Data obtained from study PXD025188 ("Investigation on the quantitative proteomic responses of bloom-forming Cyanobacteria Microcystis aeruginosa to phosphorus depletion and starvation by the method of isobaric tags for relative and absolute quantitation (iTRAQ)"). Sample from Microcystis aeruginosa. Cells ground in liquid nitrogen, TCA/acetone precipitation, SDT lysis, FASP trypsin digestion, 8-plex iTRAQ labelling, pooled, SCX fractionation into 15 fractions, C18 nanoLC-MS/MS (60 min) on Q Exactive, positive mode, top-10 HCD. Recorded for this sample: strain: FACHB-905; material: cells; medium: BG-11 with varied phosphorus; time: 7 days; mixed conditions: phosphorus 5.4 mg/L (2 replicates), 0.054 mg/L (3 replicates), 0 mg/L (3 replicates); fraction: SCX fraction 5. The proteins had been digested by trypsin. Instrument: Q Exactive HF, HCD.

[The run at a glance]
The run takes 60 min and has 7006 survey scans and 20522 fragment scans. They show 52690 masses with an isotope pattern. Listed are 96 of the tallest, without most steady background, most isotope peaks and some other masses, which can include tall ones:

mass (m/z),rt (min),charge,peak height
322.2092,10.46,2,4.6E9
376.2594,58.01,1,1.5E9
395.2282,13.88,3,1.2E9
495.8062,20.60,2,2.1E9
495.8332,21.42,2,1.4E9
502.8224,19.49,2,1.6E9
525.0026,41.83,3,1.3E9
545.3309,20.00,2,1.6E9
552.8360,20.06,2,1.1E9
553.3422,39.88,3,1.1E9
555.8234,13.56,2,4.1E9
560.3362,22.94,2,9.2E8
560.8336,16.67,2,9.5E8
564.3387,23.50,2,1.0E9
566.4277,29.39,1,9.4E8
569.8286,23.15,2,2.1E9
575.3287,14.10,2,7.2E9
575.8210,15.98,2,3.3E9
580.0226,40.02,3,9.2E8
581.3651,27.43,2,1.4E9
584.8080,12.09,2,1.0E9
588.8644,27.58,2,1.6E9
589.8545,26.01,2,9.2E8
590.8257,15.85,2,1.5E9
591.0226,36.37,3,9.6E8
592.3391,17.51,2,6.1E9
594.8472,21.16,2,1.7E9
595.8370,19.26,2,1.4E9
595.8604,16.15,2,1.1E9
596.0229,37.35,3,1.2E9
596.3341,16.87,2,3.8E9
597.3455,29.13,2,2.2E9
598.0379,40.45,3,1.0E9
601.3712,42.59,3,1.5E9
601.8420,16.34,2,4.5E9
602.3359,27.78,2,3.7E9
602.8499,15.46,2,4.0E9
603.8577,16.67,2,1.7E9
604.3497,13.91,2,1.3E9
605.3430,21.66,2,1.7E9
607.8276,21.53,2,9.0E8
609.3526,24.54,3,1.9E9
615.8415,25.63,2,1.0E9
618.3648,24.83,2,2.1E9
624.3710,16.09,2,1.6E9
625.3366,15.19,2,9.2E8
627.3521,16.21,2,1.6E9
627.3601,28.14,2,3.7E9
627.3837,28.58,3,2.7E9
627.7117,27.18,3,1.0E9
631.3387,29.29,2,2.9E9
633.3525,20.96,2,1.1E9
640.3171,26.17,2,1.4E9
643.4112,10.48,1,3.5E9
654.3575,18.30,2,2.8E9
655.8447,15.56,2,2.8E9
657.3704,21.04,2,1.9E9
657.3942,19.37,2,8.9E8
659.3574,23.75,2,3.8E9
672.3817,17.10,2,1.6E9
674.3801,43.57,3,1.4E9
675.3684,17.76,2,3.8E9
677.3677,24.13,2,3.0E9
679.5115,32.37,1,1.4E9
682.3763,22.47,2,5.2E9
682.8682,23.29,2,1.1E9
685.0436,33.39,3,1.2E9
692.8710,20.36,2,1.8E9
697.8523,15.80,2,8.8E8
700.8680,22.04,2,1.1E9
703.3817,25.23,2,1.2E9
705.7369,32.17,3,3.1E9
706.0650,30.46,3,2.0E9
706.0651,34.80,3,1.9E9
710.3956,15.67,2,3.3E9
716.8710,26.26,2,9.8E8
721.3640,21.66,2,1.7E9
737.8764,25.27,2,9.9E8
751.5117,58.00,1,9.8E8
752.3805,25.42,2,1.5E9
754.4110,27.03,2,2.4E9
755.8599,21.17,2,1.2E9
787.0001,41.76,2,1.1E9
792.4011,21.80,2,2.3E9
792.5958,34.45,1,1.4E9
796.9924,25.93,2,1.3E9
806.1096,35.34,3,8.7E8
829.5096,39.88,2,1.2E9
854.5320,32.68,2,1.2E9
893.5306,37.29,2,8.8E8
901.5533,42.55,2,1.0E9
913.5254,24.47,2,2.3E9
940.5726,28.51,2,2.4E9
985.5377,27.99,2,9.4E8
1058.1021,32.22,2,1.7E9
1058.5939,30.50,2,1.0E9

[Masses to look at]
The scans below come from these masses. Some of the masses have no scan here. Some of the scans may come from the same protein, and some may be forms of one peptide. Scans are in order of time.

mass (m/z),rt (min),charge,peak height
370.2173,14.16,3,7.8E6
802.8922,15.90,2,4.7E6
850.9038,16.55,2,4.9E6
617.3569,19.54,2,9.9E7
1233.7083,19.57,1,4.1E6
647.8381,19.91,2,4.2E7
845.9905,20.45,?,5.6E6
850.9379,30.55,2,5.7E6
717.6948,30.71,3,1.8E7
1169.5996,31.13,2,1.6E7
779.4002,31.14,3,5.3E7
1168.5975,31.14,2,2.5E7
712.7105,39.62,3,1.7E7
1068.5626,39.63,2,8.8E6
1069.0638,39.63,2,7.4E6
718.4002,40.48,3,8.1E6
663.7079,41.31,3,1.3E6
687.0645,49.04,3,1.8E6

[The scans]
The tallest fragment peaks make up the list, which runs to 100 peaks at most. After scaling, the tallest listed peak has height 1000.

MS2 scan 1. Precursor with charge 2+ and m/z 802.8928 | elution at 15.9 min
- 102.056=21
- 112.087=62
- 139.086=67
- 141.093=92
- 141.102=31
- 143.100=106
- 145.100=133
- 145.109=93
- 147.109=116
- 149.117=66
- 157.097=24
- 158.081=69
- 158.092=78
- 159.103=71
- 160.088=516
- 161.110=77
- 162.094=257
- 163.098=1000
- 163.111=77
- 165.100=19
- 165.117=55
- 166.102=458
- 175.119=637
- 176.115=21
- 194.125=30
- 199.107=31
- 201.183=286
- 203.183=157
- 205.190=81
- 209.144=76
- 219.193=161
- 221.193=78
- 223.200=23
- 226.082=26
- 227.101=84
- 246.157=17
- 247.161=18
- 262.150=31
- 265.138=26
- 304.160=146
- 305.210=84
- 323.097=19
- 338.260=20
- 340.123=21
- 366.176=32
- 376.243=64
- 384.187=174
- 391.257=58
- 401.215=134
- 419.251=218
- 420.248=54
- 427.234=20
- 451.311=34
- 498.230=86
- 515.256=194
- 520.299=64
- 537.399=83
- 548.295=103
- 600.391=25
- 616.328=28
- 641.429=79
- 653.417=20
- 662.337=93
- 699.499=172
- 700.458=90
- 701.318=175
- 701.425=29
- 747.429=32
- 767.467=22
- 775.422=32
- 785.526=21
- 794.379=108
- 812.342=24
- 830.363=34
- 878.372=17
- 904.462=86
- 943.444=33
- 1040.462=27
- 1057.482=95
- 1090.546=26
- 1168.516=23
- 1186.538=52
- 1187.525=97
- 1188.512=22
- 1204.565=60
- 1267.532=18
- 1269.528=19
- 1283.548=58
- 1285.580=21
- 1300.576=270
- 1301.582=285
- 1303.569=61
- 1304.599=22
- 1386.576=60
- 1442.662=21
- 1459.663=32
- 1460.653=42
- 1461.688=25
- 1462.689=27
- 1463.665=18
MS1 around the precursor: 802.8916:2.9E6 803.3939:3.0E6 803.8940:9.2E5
Peak labels: 175.119 y1 +R; 304.160 y2 +E; 401.215 y3 +P; 515.256 y4 +N; 701.318 y6 +GE; 830.363 y7 +E; 943.444 y8 +L; 1057.482 y9 +N; 1186.538 y10 +E; 419.251 b1 +[iTRAQ8plex]-N; 548.295 b2 +E; 662.337 b3 +N; 775.422 b4 +L; 904.462 b5 +E; 1090.546 b7 +GE; 1204.565 b8 +N; 158.092 y1-NH3; 384.187 y3-NH3; 498.230 y4-NH3; 812.342 y7-H2O; 1040.462 y9-NH3; 1168.516 y10-H2O; 1187.525 b8-NH3; 391.257 a1; 520.299 a2; 747.429 a4; 794.379 parent-NH3++; 102.056 immonium E; 112.087 immonium R-NH3; 305.210 intact tag
First choice: [iTRAQ8plex]-NENLEGENPER (confidence 0.99)
Protein: Homocysteine biosynthesis enzyme sulfur-incorporation domain-containing protein (MAE_17670, B0JWA9)

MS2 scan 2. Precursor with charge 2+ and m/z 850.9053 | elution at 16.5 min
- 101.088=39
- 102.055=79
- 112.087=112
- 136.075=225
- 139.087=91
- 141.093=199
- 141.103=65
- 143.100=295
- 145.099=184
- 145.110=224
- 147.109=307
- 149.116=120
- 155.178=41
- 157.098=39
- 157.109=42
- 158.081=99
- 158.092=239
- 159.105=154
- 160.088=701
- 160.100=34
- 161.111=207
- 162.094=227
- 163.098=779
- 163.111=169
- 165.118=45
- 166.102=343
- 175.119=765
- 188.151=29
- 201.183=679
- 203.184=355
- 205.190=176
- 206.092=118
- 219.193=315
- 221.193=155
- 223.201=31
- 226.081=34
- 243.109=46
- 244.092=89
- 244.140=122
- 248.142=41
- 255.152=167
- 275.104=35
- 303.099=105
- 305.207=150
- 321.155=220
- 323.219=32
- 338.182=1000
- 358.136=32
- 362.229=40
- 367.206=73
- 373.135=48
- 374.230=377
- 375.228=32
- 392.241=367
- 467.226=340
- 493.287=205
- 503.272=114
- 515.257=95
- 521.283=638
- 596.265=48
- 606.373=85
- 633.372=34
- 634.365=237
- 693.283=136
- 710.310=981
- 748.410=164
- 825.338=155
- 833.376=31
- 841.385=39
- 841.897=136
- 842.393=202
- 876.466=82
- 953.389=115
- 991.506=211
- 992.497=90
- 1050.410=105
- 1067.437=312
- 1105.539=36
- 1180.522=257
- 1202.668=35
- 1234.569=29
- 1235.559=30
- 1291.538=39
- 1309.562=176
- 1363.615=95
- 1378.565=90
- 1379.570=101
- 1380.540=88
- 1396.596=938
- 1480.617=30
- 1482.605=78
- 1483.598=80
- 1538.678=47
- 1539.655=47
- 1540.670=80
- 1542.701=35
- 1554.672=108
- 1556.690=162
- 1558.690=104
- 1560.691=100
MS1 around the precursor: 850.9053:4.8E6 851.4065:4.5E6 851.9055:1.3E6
Peak labels: 175.119 y1 +R; 338.182 y2 +Y; 467.226 y3 +E; 596.265 y4 +E; 710.310 y5 +N; 825.338 y6 +D; 953.389 y7 +Q; 1067.437 y8 +N; 1180.522 y9 +I; 1309.562 y10 +E; 392.241 b1 +[iTRAQ8plex]-S; 521.283 b2 +E; 634.365 b3 +I; 748.410 b4 +N; 876.466 b5 +Q; 991.506 b6 +D; 1105.539 b7 +N; 1234.569 b8 +E; 1363.615 b9 +E; 157.109 y1-H2O; 158.092 y1-NH3; 321.155 y2-NH3; 693.283 y5-NH3; 1050.410 y8-NH3; 1291.538 y10-H2O; 503.272 b2-H2O; 493.287 a2; 606.373 a3; 841.897 parent-H2O++; 842.393 parent-NH3++; 243.109 internal NQ; 244.092 internal QD; 358.136 internal NQD; 373.135 internal NEE; 102.055 immonium E; 112.087 immonium R-NH3; 136.075 immonium Y
First choice: [iTRAQ8plex]-SEINQDNEEYR (confidence 0.99)
Protein: Haem-binding uptake Tiki superfamily ChaN domain-containing protein (MAE_12580, B0JT36)

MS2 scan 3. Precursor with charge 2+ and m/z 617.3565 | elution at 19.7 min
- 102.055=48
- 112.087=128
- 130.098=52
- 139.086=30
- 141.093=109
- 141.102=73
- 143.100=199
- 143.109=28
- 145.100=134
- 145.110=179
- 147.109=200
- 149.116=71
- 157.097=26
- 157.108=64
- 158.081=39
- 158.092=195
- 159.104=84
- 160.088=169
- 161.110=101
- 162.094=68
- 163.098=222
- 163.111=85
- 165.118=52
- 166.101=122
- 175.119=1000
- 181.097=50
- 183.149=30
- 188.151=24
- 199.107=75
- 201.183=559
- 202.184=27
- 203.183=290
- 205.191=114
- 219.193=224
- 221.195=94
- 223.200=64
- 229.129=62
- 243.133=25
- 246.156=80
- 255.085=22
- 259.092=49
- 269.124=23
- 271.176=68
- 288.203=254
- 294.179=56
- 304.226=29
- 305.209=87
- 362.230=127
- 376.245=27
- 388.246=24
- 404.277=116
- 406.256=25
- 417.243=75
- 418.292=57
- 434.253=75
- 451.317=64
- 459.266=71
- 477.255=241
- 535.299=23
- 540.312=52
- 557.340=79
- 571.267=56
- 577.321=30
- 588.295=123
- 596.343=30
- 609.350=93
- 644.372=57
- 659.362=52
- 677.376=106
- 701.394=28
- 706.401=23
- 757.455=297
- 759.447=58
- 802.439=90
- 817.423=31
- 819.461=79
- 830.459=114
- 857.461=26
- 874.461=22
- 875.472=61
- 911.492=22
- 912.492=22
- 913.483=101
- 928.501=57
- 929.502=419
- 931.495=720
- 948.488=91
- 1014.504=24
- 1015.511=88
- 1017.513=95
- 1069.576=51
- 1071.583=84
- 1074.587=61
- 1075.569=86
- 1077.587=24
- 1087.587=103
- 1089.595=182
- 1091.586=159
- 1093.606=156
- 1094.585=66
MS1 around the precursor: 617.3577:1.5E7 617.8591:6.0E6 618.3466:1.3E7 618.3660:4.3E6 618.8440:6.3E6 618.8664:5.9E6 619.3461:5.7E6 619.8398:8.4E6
Peak labels: 175.119 y1 +R; 246.156 y2 +A; 557.340 y5 +PTI; 644.372 y6 +S; 757.455 y7 +L; 362.230 b1 +[iTRAQ8plex]-G; 477.255 b2 +D; 677.376 b4 +LS; 875.472 b6 +PT; 157.108 y1-H2O; 158.092 y1-NH3; 229.129 y2-NH3; 540.312 y5-NH3; 659.362 b4-H2O; 857.461 b6-H2O; 112.087 immonium R-NH3
First choice: [iTRAQ8plex]-GDLSPTIAR (confidence 0.99)
Protein: FHA domain containing protein (MAE_47550, B0JUX9)

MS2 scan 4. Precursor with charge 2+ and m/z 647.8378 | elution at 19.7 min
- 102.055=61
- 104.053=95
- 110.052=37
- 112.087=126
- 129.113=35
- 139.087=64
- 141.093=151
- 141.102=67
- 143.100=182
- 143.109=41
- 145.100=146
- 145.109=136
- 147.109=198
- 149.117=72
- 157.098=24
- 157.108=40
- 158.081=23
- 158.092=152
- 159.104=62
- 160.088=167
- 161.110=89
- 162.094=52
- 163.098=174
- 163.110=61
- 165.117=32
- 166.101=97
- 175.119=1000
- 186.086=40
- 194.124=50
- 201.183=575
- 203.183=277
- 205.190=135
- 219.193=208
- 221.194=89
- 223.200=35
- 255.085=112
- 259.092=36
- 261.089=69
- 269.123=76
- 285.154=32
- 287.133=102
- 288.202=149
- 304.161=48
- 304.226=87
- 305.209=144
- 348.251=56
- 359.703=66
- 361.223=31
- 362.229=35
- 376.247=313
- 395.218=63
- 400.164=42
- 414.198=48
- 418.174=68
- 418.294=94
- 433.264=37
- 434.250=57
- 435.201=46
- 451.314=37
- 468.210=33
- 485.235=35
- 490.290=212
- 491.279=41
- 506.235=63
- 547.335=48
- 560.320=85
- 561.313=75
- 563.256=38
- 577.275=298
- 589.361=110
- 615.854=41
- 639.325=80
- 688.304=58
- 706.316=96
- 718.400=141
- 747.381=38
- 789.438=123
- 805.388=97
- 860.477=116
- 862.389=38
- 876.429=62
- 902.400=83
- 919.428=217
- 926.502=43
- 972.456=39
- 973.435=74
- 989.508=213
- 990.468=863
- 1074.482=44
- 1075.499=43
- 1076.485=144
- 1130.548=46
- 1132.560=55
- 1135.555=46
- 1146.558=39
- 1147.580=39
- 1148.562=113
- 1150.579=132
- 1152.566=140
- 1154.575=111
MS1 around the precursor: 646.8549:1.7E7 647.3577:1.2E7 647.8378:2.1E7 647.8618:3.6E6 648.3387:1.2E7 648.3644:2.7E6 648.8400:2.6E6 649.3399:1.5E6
Peak labels: 175.119 y1 +R; 304.161 y2 +E; 435.201 y3 +M; 506.235 y4 +A; 577.275 y5 +A; 706.316 y6 +E; 805.388 y7 +V; 919.428 y8 +N; 376.247 b1 +[iTRAQ8plex]-A; 490.290 b2 +N; 589.361 b3 +V; 718.400 b4 +E; 789.438 b5 +A; 860.477 b6 +A; 157.108 y1-H2O; 158.092 y1-NH3; 287.133 y2-NH3; 418.174 y3-NH3; 688.304 y6-H2O; 902.400 y8-NH3; 348.251 a1; 639.325 parent-NH3++; 414.198 internal NVEA; 102.055 immonium E; 104.053 immonium M; 112.087 immonium R-NH3; 129.113 immonium R
First choice: [iTRAQ8plex]-ANVEAAMER (confidence 0.99)
Protein: LL-diaminopimelate aminotransferase (dapL, B0JUM0)

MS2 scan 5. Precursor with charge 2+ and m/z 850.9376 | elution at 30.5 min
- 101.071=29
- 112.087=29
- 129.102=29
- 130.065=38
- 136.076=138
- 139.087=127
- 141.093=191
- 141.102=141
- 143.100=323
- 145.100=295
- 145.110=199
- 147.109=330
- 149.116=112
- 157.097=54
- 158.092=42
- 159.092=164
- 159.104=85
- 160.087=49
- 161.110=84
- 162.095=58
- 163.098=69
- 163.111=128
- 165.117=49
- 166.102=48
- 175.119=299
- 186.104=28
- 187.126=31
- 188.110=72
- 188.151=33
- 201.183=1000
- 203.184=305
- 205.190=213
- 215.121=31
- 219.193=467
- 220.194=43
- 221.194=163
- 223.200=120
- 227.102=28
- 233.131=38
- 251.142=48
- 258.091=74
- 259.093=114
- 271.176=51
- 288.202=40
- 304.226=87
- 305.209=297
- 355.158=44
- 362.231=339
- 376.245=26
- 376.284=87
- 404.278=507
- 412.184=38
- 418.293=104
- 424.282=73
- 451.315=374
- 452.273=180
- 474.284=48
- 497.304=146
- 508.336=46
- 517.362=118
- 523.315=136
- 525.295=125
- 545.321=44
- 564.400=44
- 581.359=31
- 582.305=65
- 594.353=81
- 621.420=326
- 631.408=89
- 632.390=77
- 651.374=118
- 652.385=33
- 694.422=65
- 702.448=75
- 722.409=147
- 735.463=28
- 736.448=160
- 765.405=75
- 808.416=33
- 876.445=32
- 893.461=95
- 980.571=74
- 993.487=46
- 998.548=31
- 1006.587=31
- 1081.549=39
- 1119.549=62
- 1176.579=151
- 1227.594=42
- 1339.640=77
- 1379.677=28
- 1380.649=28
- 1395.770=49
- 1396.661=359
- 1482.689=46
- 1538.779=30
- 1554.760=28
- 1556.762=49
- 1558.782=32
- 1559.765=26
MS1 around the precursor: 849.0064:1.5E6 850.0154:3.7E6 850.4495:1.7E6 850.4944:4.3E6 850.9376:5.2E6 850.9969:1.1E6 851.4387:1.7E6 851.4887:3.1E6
Peak labels: 175.119 y1 +R; 288.202 y2 +L; 474.284 y3 +W; 545.321 y4 +A; 765.405 y6 +GY; 893.461 y7 +Q; 1119.549 y9 +PE; 1176.579 y10 +G; 1339.640 y11 +Y; 362.231 b1 +[iTRAQ8plex]-G; 525.295 b2 +Y; 808.416 b5 +GPE; 993.487 b7 +QG; 1227.594 b9 +YA; 158.092 y1-NH3; 271.176 y2-NH3; 876.445 y7-NH3; 1396.661 b10-NH3; 497.304 a2; 355.158 internal PEQ; 412.184 internal GPEQ; 101.071 immonium Q; 112.087 immonium R-NH3; 136.076 immonium Y; 159.092 immonium W
First choice: [iTRAQ8plex]-GYGPEQGYAWLR (confidence 0.99)
Protein: LL-diaminopimelate aminotransferase (dapL, B0JUM0)

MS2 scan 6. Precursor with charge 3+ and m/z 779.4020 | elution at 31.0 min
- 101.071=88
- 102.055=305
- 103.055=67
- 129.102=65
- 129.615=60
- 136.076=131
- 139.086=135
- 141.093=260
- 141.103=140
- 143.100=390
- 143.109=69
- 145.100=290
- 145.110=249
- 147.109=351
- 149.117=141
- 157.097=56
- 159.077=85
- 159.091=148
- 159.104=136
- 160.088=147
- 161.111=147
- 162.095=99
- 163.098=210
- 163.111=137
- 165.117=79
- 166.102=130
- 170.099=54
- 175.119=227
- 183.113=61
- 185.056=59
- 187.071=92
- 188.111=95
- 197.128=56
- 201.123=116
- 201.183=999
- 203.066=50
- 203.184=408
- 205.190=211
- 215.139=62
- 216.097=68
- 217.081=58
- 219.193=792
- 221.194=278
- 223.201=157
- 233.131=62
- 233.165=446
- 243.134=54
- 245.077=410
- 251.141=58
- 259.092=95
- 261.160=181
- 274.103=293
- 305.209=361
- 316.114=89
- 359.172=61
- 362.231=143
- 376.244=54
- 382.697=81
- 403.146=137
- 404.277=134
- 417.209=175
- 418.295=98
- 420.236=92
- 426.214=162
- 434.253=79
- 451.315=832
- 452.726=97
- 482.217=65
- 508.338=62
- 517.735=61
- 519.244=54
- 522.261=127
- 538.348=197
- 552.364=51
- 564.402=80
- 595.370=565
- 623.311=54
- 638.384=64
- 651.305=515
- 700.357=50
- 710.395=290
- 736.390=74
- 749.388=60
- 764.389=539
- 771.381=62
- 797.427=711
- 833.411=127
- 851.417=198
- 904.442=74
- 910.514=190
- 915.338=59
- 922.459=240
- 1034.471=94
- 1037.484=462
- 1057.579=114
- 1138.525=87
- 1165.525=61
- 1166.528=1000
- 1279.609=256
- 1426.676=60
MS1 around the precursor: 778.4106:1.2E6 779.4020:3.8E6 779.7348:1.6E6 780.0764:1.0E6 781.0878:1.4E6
Peak labels: 451.315 y1 +K[iTRAQ8plex]; 538.348 y2 +S; 595.370 y3 +G; 710.395 y4 +D; 797.427 y5 +S; 910.514 y6 +I; 1057.579 y7 +F; 362.231 b1 +[iTRAQ8plex]-G; 522.261 b2 +C[Carbamidomethyl]; 651.305 b3 +E; 764.389 b4 +I; 851.417 b5 +S; 922.459 b6 +A; 1037.484 b7 +D; 1166.528 b8 +E; 1279.609 b9 +I; 1426.676 b10 +F; 833.411 b5-H2O; 904.442 b6-H2O; 623.311 a3; 736.390 a4; 1138.525 a8; 274.103 internal SAD; 316.114 internal ADE; 403.146 internal SADE; 102.055 immonium E; 305.209 intact tag
First choice: [iTRAQ8plex]-GC[Carbamidomethyl]EISADEIFISDGSK[iTRAQ8plex] (confidence 0.99)
Protein: LL-diaminopimelate aminotransferase (dapL, B0JUM0)

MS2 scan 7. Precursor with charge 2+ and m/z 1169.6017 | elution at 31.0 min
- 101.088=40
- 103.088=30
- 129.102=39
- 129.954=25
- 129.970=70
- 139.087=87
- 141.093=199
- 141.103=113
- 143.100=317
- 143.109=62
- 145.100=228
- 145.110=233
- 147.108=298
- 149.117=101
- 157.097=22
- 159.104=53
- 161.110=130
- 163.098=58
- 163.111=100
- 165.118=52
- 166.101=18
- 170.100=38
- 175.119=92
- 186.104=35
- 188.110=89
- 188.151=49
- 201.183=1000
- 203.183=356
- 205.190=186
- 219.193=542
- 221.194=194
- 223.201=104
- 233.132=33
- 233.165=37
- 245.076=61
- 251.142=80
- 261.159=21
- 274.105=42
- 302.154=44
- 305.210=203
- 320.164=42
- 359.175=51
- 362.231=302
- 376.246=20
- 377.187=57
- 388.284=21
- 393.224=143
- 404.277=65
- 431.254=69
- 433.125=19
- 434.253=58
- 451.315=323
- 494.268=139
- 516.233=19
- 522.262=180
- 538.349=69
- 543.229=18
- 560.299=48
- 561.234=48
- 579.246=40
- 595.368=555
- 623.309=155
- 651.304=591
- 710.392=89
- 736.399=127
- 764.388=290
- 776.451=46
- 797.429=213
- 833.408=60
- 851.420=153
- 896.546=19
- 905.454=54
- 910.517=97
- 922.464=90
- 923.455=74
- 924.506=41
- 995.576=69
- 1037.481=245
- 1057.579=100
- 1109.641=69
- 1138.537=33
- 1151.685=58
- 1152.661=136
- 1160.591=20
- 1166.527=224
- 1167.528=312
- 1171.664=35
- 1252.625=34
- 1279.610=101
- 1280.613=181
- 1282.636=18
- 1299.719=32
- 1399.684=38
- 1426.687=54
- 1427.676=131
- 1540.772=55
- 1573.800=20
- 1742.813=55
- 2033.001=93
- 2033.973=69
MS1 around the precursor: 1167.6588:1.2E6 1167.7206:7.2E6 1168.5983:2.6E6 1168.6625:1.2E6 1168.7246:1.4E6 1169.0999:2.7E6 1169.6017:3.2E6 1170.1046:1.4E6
Peak labels: 451.315 y1 +K[iTRAQ8plex]; 538.349 y2 +S; 595.368 y3 +G; 710.392 y4 +D; 797.429 y5 +S; 910.517 y6 +I; 1057.579 y7 +F; 1299.719 y9 +EI; 362.231 b1 +[iTRAQ8plex]-G; 522.262 b2 +C[Carbamidomethyl]; 651.304 b3 +E; 764.388 b4 +I; 851.420 b5 +S; 922.464 b6 +A; 1037.481 b7 +D; 1166.527 b8 +E; 1279.610 b9 +I; 1426.687 b10 +F; 1152.661 y8-H2O; 833.408 b5-H2O; 494.268 a2; 623.309 a3; 1138.537 a8; 305.210 intact tag; 1167.528 b8 isotope; 1280.613 b9 isotope
First choice: [iTRAQ8plex]-GC[Carbamidomethyl]EISADEIFISDGSK[iTRAQ8plex] via the M+2 peak (confidence 0.99)
Protein: LL-diaminopimelate aminotransferase (dapL, B0JUM0)

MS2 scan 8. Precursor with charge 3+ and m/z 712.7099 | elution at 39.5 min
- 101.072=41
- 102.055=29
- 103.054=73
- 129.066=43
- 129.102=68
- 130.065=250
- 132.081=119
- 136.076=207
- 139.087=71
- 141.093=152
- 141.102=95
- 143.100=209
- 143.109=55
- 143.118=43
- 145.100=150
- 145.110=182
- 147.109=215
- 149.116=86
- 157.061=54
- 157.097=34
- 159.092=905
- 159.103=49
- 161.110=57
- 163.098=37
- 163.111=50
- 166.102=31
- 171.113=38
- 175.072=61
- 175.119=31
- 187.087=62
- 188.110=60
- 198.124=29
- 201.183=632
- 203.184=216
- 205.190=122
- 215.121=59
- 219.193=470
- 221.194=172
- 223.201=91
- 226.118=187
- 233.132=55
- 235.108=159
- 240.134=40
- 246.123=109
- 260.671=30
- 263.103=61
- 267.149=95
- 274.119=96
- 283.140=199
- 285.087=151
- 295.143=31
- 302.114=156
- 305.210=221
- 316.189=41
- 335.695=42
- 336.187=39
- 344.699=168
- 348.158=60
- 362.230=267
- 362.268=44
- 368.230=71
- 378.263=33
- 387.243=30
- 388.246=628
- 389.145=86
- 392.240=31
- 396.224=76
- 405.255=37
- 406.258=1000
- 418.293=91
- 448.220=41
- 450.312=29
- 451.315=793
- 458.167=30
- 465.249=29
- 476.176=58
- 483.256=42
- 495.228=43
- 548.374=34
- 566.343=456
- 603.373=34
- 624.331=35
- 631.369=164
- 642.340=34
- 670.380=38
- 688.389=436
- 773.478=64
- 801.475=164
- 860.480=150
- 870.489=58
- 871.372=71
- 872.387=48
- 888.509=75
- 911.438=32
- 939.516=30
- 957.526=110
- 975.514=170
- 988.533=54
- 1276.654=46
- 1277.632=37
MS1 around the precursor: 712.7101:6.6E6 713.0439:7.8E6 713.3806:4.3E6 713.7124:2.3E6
Peak labels: 451.315 y1 +K[iTRAQ8plex]; 566.343 y2 +D; 860.480 y4 +FF; 975.514 y5 +D; 406.258 b1 +[iTRAQ8plex]-T; 631.369 b3 +PQ; 688.389 b4 +G; 801.475 b5 +L; 888.509 b6 +S; 1276.654 b9 +SWD; 670.380 b4-H2O; 870.489 b6-H2O; 957.526 b7-H2O; 378.263 a1; 603.373 a3; 773.478 a5; 283.140 internal PQG; 389.145 internal SWD; 396.224 internal PQGL; 476.176 internal SSWD; 483.256 internal PQGLS; 101.072 immonium Q; 159.092 immonium W; 305.210 intact tag
First choice: [iTRAQ8plex]-TPQGLSSWDFFDK[iTRAQ8plex] (confidence 0.99)
Protein: LL-diaminopimelate aminotransferase (dapL, B0JUM0)

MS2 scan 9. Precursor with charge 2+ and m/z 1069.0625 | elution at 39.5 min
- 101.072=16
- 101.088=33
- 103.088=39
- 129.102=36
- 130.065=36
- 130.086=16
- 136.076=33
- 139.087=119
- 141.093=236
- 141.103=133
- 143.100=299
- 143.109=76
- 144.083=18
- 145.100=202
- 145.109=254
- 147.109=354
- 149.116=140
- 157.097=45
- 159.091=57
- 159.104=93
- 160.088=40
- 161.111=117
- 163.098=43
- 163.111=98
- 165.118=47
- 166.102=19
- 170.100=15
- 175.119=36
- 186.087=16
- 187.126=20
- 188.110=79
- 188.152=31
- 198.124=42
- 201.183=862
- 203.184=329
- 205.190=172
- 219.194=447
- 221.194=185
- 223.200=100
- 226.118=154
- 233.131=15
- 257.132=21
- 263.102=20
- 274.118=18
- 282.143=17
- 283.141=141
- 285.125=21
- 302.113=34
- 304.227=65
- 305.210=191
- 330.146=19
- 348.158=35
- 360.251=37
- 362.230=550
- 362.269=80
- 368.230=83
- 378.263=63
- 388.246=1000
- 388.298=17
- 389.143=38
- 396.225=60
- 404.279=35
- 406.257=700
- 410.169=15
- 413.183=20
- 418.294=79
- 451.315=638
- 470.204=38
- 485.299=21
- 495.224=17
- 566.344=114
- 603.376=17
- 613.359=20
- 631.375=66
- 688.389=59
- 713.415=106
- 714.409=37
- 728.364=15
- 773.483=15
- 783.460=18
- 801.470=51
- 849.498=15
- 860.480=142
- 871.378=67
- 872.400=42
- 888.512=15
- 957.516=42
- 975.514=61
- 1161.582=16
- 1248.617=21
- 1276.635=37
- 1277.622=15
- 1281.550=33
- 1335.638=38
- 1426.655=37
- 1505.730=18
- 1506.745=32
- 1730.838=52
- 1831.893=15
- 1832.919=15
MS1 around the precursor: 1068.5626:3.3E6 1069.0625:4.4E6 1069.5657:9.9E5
Peak labels: 451.315 y1 +K[iTRAQ8plex]; 566.344 y2 +D; 713.415 y3 +F; 860.480 y4 +F; 975.514 y5 +D; 1161.582 y6 +W; 1248.617 y7 +S; 1335.638 y8 +S; 1505.730 y10 +GL; 1730.838 y12 +PQ; 406.257 b1 +[iTRAQ8plex]-T; 631.375 b3 +PQ; 688.389 b4 +G; 801.470 b5 +L; 888.512 b6 +S; 1276.635 b9 +SWD; 485.299 b2-H2O; 613.359 b3-H2O; 783.460 b5-H2O; 957.516 b7-H2O; 378.263 a1; 603.376 a3; 773.483 a5; 283.141 internal PQG; 389.143 internal SWD; 410.169 internal DFF; 101.072 immonium Q; 159.091 immonium W; 305.210 intact tag; 1506.745 y10 isotope
First choice: [iTRAQ8plex]-TPQGLSSWDFFDK[iTRAQ8plex] via the M+1 peak (confidence 0.99)
Protein: LL-diaminopimelate aminotransferase (dapL, B0JUM0)

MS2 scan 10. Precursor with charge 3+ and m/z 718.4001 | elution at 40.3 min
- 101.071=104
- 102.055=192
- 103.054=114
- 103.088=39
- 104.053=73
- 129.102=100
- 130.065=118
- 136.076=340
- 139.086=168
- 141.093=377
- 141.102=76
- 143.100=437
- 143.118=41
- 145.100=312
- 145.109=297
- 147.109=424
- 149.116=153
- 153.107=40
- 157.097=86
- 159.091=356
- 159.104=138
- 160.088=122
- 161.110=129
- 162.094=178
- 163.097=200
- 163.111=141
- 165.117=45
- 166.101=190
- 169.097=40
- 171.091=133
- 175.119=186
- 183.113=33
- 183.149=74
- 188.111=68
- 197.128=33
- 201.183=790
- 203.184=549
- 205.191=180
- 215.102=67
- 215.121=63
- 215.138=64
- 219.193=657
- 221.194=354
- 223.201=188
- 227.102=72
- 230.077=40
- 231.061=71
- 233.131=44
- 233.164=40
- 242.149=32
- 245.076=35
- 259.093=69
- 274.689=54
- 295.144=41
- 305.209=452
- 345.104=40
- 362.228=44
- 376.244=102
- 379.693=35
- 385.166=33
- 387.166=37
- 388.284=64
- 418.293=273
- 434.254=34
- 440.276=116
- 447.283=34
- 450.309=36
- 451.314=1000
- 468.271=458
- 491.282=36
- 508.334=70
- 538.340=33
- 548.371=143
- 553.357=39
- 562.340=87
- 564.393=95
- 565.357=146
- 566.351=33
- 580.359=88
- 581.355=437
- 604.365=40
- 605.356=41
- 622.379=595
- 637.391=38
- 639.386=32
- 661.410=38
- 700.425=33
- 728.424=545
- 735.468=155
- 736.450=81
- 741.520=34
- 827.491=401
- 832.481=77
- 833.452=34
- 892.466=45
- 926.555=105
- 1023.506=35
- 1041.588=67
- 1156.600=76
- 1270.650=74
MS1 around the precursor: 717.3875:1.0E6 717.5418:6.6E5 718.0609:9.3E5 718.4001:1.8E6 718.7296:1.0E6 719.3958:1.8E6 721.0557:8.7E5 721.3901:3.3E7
Peak labels: 451.314 y1 +K[iTRAQ8plex]; 565.357 y2 +N; 622.379 y3 +G; 735.468 y4 +I; 468.271 b1 +[iTRAQ8plex]-Y; 581.355 b2 +I; 728.424 b3 +F; 827.491 b4 +V; 926.555 b5 +V; 1041.588 b6 +D; 1156.600 b7 +D; 1270.650 b8 +N; 604.365 y3-H2O; 605.356 y3-NH3; 440.276 a1; 553.357 a2; 700.425 a3; 345.104 internal DDN; 136.076 immonium Y; 305.209 intact tag
First choice: [iTRAQ8plex]-YIFVVDDNFIGNK[iTRAQ8plex] via the M+1 peak (confidence 0.99)
Protein: Radical SAM core domain-containing protein (MAE_36430, B0JNN5)

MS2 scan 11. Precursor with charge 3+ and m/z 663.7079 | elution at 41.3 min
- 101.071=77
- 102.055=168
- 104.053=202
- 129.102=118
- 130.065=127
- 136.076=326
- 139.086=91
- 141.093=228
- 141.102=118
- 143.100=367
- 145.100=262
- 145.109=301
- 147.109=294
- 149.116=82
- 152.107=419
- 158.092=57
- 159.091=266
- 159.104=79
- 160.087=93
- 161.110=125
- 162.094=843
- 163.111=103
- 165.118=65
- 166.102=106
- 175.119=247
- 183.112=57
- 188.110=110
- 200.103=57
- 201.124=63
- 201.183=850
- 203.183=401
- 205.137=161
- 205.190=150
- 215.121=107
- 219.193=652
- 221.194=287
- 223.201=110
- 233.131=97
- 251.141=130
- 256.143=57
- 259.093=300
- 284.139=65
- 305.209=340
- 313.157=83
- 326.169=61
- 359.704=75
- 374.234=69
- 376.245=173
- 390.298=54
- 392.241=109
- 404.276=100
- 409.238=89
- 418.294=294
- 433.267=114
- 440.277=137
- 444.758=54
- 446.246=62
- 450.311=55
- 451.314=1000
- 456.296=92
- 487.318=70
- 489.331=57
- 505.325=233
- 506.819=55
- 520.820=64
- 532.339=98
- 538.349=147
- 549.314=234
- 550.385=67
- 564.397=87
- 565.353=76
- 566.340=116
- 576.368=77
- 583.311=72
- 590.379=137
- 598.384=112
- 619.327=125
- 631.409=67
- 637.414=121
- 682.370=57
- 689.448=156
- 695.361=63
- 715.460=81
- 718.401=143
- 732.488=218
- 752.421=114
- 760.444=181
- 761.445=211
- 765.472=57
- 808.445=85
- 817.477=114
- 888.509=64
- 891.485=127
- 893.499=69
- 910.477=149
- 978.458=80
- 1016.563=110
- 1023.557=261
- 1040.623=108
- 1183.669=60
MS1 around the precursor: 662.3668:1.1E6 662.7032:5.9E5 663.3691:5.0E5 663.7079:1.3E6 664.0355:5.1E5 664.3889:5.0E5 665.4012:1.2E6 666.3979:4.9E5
Peak labels: 451.314 y1 +K[iTRAQ8plex]; 538.349 y2 +S; 637.414 y3 +V; 549.314 y7++; 433.267 b1 +[iTRAQ8plex]-Q; 532.339 b2 +V; 631.409 b3 +V; 760.444 b4 +E; 891.485 b5 +M; 101.071 immonium Q; 102.055 immonium E; 104.053 immonium M; 305.209 intact tag; 761.445 b4 isotope
First choice: [iTRAQ8plex]-QVVEMMETVVSK[iTRAQ8plex] via the M+1 peak (confidence 0.85); something unlisted (confidence 0.15)
Protein: Penicillin-binding protein (MAE_05460, B0JP57)

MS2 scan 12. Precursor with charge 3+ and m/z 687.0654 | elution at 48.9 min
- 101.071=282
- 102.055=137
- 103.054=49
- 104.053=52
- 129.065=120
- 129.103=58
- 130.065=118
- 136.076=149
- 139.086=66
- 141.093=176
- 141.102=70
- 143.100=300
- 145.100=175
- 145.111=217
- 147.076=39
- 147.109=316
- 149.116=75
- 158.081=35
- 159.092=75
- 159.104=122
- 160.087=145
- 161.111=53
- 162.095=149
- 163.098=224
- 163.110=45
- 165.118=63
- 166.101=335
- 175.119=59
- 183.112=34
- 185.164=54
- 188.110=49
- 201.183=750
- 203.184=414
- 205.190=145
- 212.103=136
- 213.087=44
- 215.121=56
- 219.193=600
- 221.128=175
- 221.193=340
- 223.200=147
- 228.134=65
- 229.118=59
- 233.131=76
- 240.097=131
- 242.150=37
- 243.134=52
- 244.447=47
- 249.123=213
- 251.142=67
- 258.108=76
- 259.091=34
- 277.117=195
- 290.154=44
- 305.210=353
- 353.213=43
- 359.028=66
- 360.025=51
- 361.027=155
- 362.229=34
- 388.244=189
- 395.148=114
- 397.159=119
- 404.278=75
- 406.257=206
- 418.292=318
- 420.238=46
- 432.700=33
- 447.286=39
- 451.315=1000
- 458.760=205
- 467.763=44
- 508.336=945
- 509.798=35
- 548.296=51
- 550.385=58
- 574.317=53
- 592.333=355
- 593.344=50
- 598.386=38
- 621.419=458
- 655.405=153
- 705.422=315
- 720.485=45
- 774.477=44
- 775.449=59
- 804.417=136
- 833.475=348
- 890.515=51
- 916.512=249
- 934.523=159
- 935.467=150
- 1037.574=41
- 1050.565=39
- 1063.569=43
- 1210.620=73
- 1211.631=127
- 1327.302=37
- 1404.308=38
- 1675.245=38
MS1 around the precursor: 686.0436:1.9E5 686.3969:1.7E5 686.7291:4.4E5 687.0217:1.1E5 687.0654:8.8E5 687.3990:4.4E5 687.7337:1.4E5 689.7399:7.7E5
Peak labels: 451.315 y1 +K[iTRAQ8plex]; 508.336 y2 +G; 621.419 y3 +I; 720.485 y4 +V; 406.257 b1 +[iTRAQ8plex]-T; 592.333 b2 +W; 705.422 b3 +L; 833.475 b4 +Q; 934.523 b5 +T; 916.512 b5-H2O; 101.071 immonium Q; 102.055 immonium E; 159.092 immonium W; 305.210 intact tag
First choice: [iTRAQ8plex]-TWLQTFEQVIGK[iTRAQ8plex] via the M+1 peak (confidence 0.99)
Protein: Phosphatase (MAE_30190, B0JKQ2)

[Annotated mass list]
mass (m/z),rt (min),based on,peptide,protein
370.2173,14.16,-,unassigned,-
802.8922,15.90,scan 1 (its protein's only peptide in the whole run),[iTRAQ8plex]-NENLEGENPER,Homocysteine biosynthesis enzyme sulfur-incorporation domain-containing protein (B0JWA9) (rests on one peptide)
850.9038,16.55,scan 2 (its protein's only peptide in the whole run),[iTRAQ8plex]-SEINQDNEEYR,Haem-binding uptake Tiki superfamily ChaN domain-containing protein (B0JT36) (rests on one peptide)
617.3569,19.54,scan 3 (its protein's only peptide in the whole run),[iTRAQ8plex]-GDLSPTIAR,FHA domain containing protein (B0JUX9) (rests on one peptide)
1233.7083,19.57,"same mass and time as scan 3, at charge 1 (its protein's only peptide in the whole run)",[iTRAQ8plex]-GDLSPTIAR,FHA domain containing protein (B0JUX9) (rests on one peptide)
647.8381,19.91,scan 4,[iTRAQ8plex]-ANVEAAMER,dapL
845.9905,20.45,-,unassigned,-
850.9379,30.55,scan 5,[iTRAQ8plex]-GYGPEQGYAWLR,dapL
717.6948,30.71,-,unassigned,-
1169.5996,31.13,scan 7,[iTRAQ8plex]-GC[Carbamidomethyl]EISADEIFISDGSK[iTRAQ8plex] via the M+2 peak,dapL
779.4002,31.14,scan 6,[iTRAQ8plex]-GC[Carbamidomethyl]EISADEIFISDGSK[iTRAQ8plex],dapL
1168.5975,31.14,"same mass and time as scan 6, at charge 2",[iTRAQ8plex]-GC[Carbamidomethyl]EISADEIFISDGSK[iTRAQ8plex],dapL
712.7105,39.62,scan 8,[iTRAQ8plex]-TPQGLSSWDFFDK[iTRAQ8plex],dapL
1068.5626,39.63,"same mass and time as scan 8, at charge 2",[iTRAQ8plex]-TPQGLSSWDFFDK[iTRAQ8plex],dapL
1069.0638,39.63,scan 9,[iTRAQ8plex]-TPQGLSSWDFFDK[iTRAQ8plex] via the M+1 peak,dapL
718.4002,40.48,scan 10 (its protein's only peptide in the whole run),[iTRAQ8plex]-YIFVVDDNFIGNK[iTRAQ8plex] via the M+1 peak,Radical SAM core domain-containing protein (B0JNN5) (rests on one peptide)
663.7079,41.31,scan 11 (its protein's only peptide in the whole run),[iTRAQ8plex]-QVVEMMETVVSK[iTRAQ8plex] via the M+1 peak,Penicillin-binding protein (B0JP57) (rests on one peptide)
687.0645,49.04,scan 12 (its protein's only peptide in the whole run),[iTRAQ8plex]-TWLQTFEQVIGK[iTRAQ8plex] via the M+1 peak,Phosphatase (B0JKQ2) (rests on one peptide)

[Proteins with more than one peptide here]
- Scans 4, 5, 6, 7, 8 and 9: 4 peptides of LL-diaminopimelate aminotransferase (dapL, B0JUM0). These scans cover residues 71-82, 94-109, 352-364 and 396-404 of its 411 residues.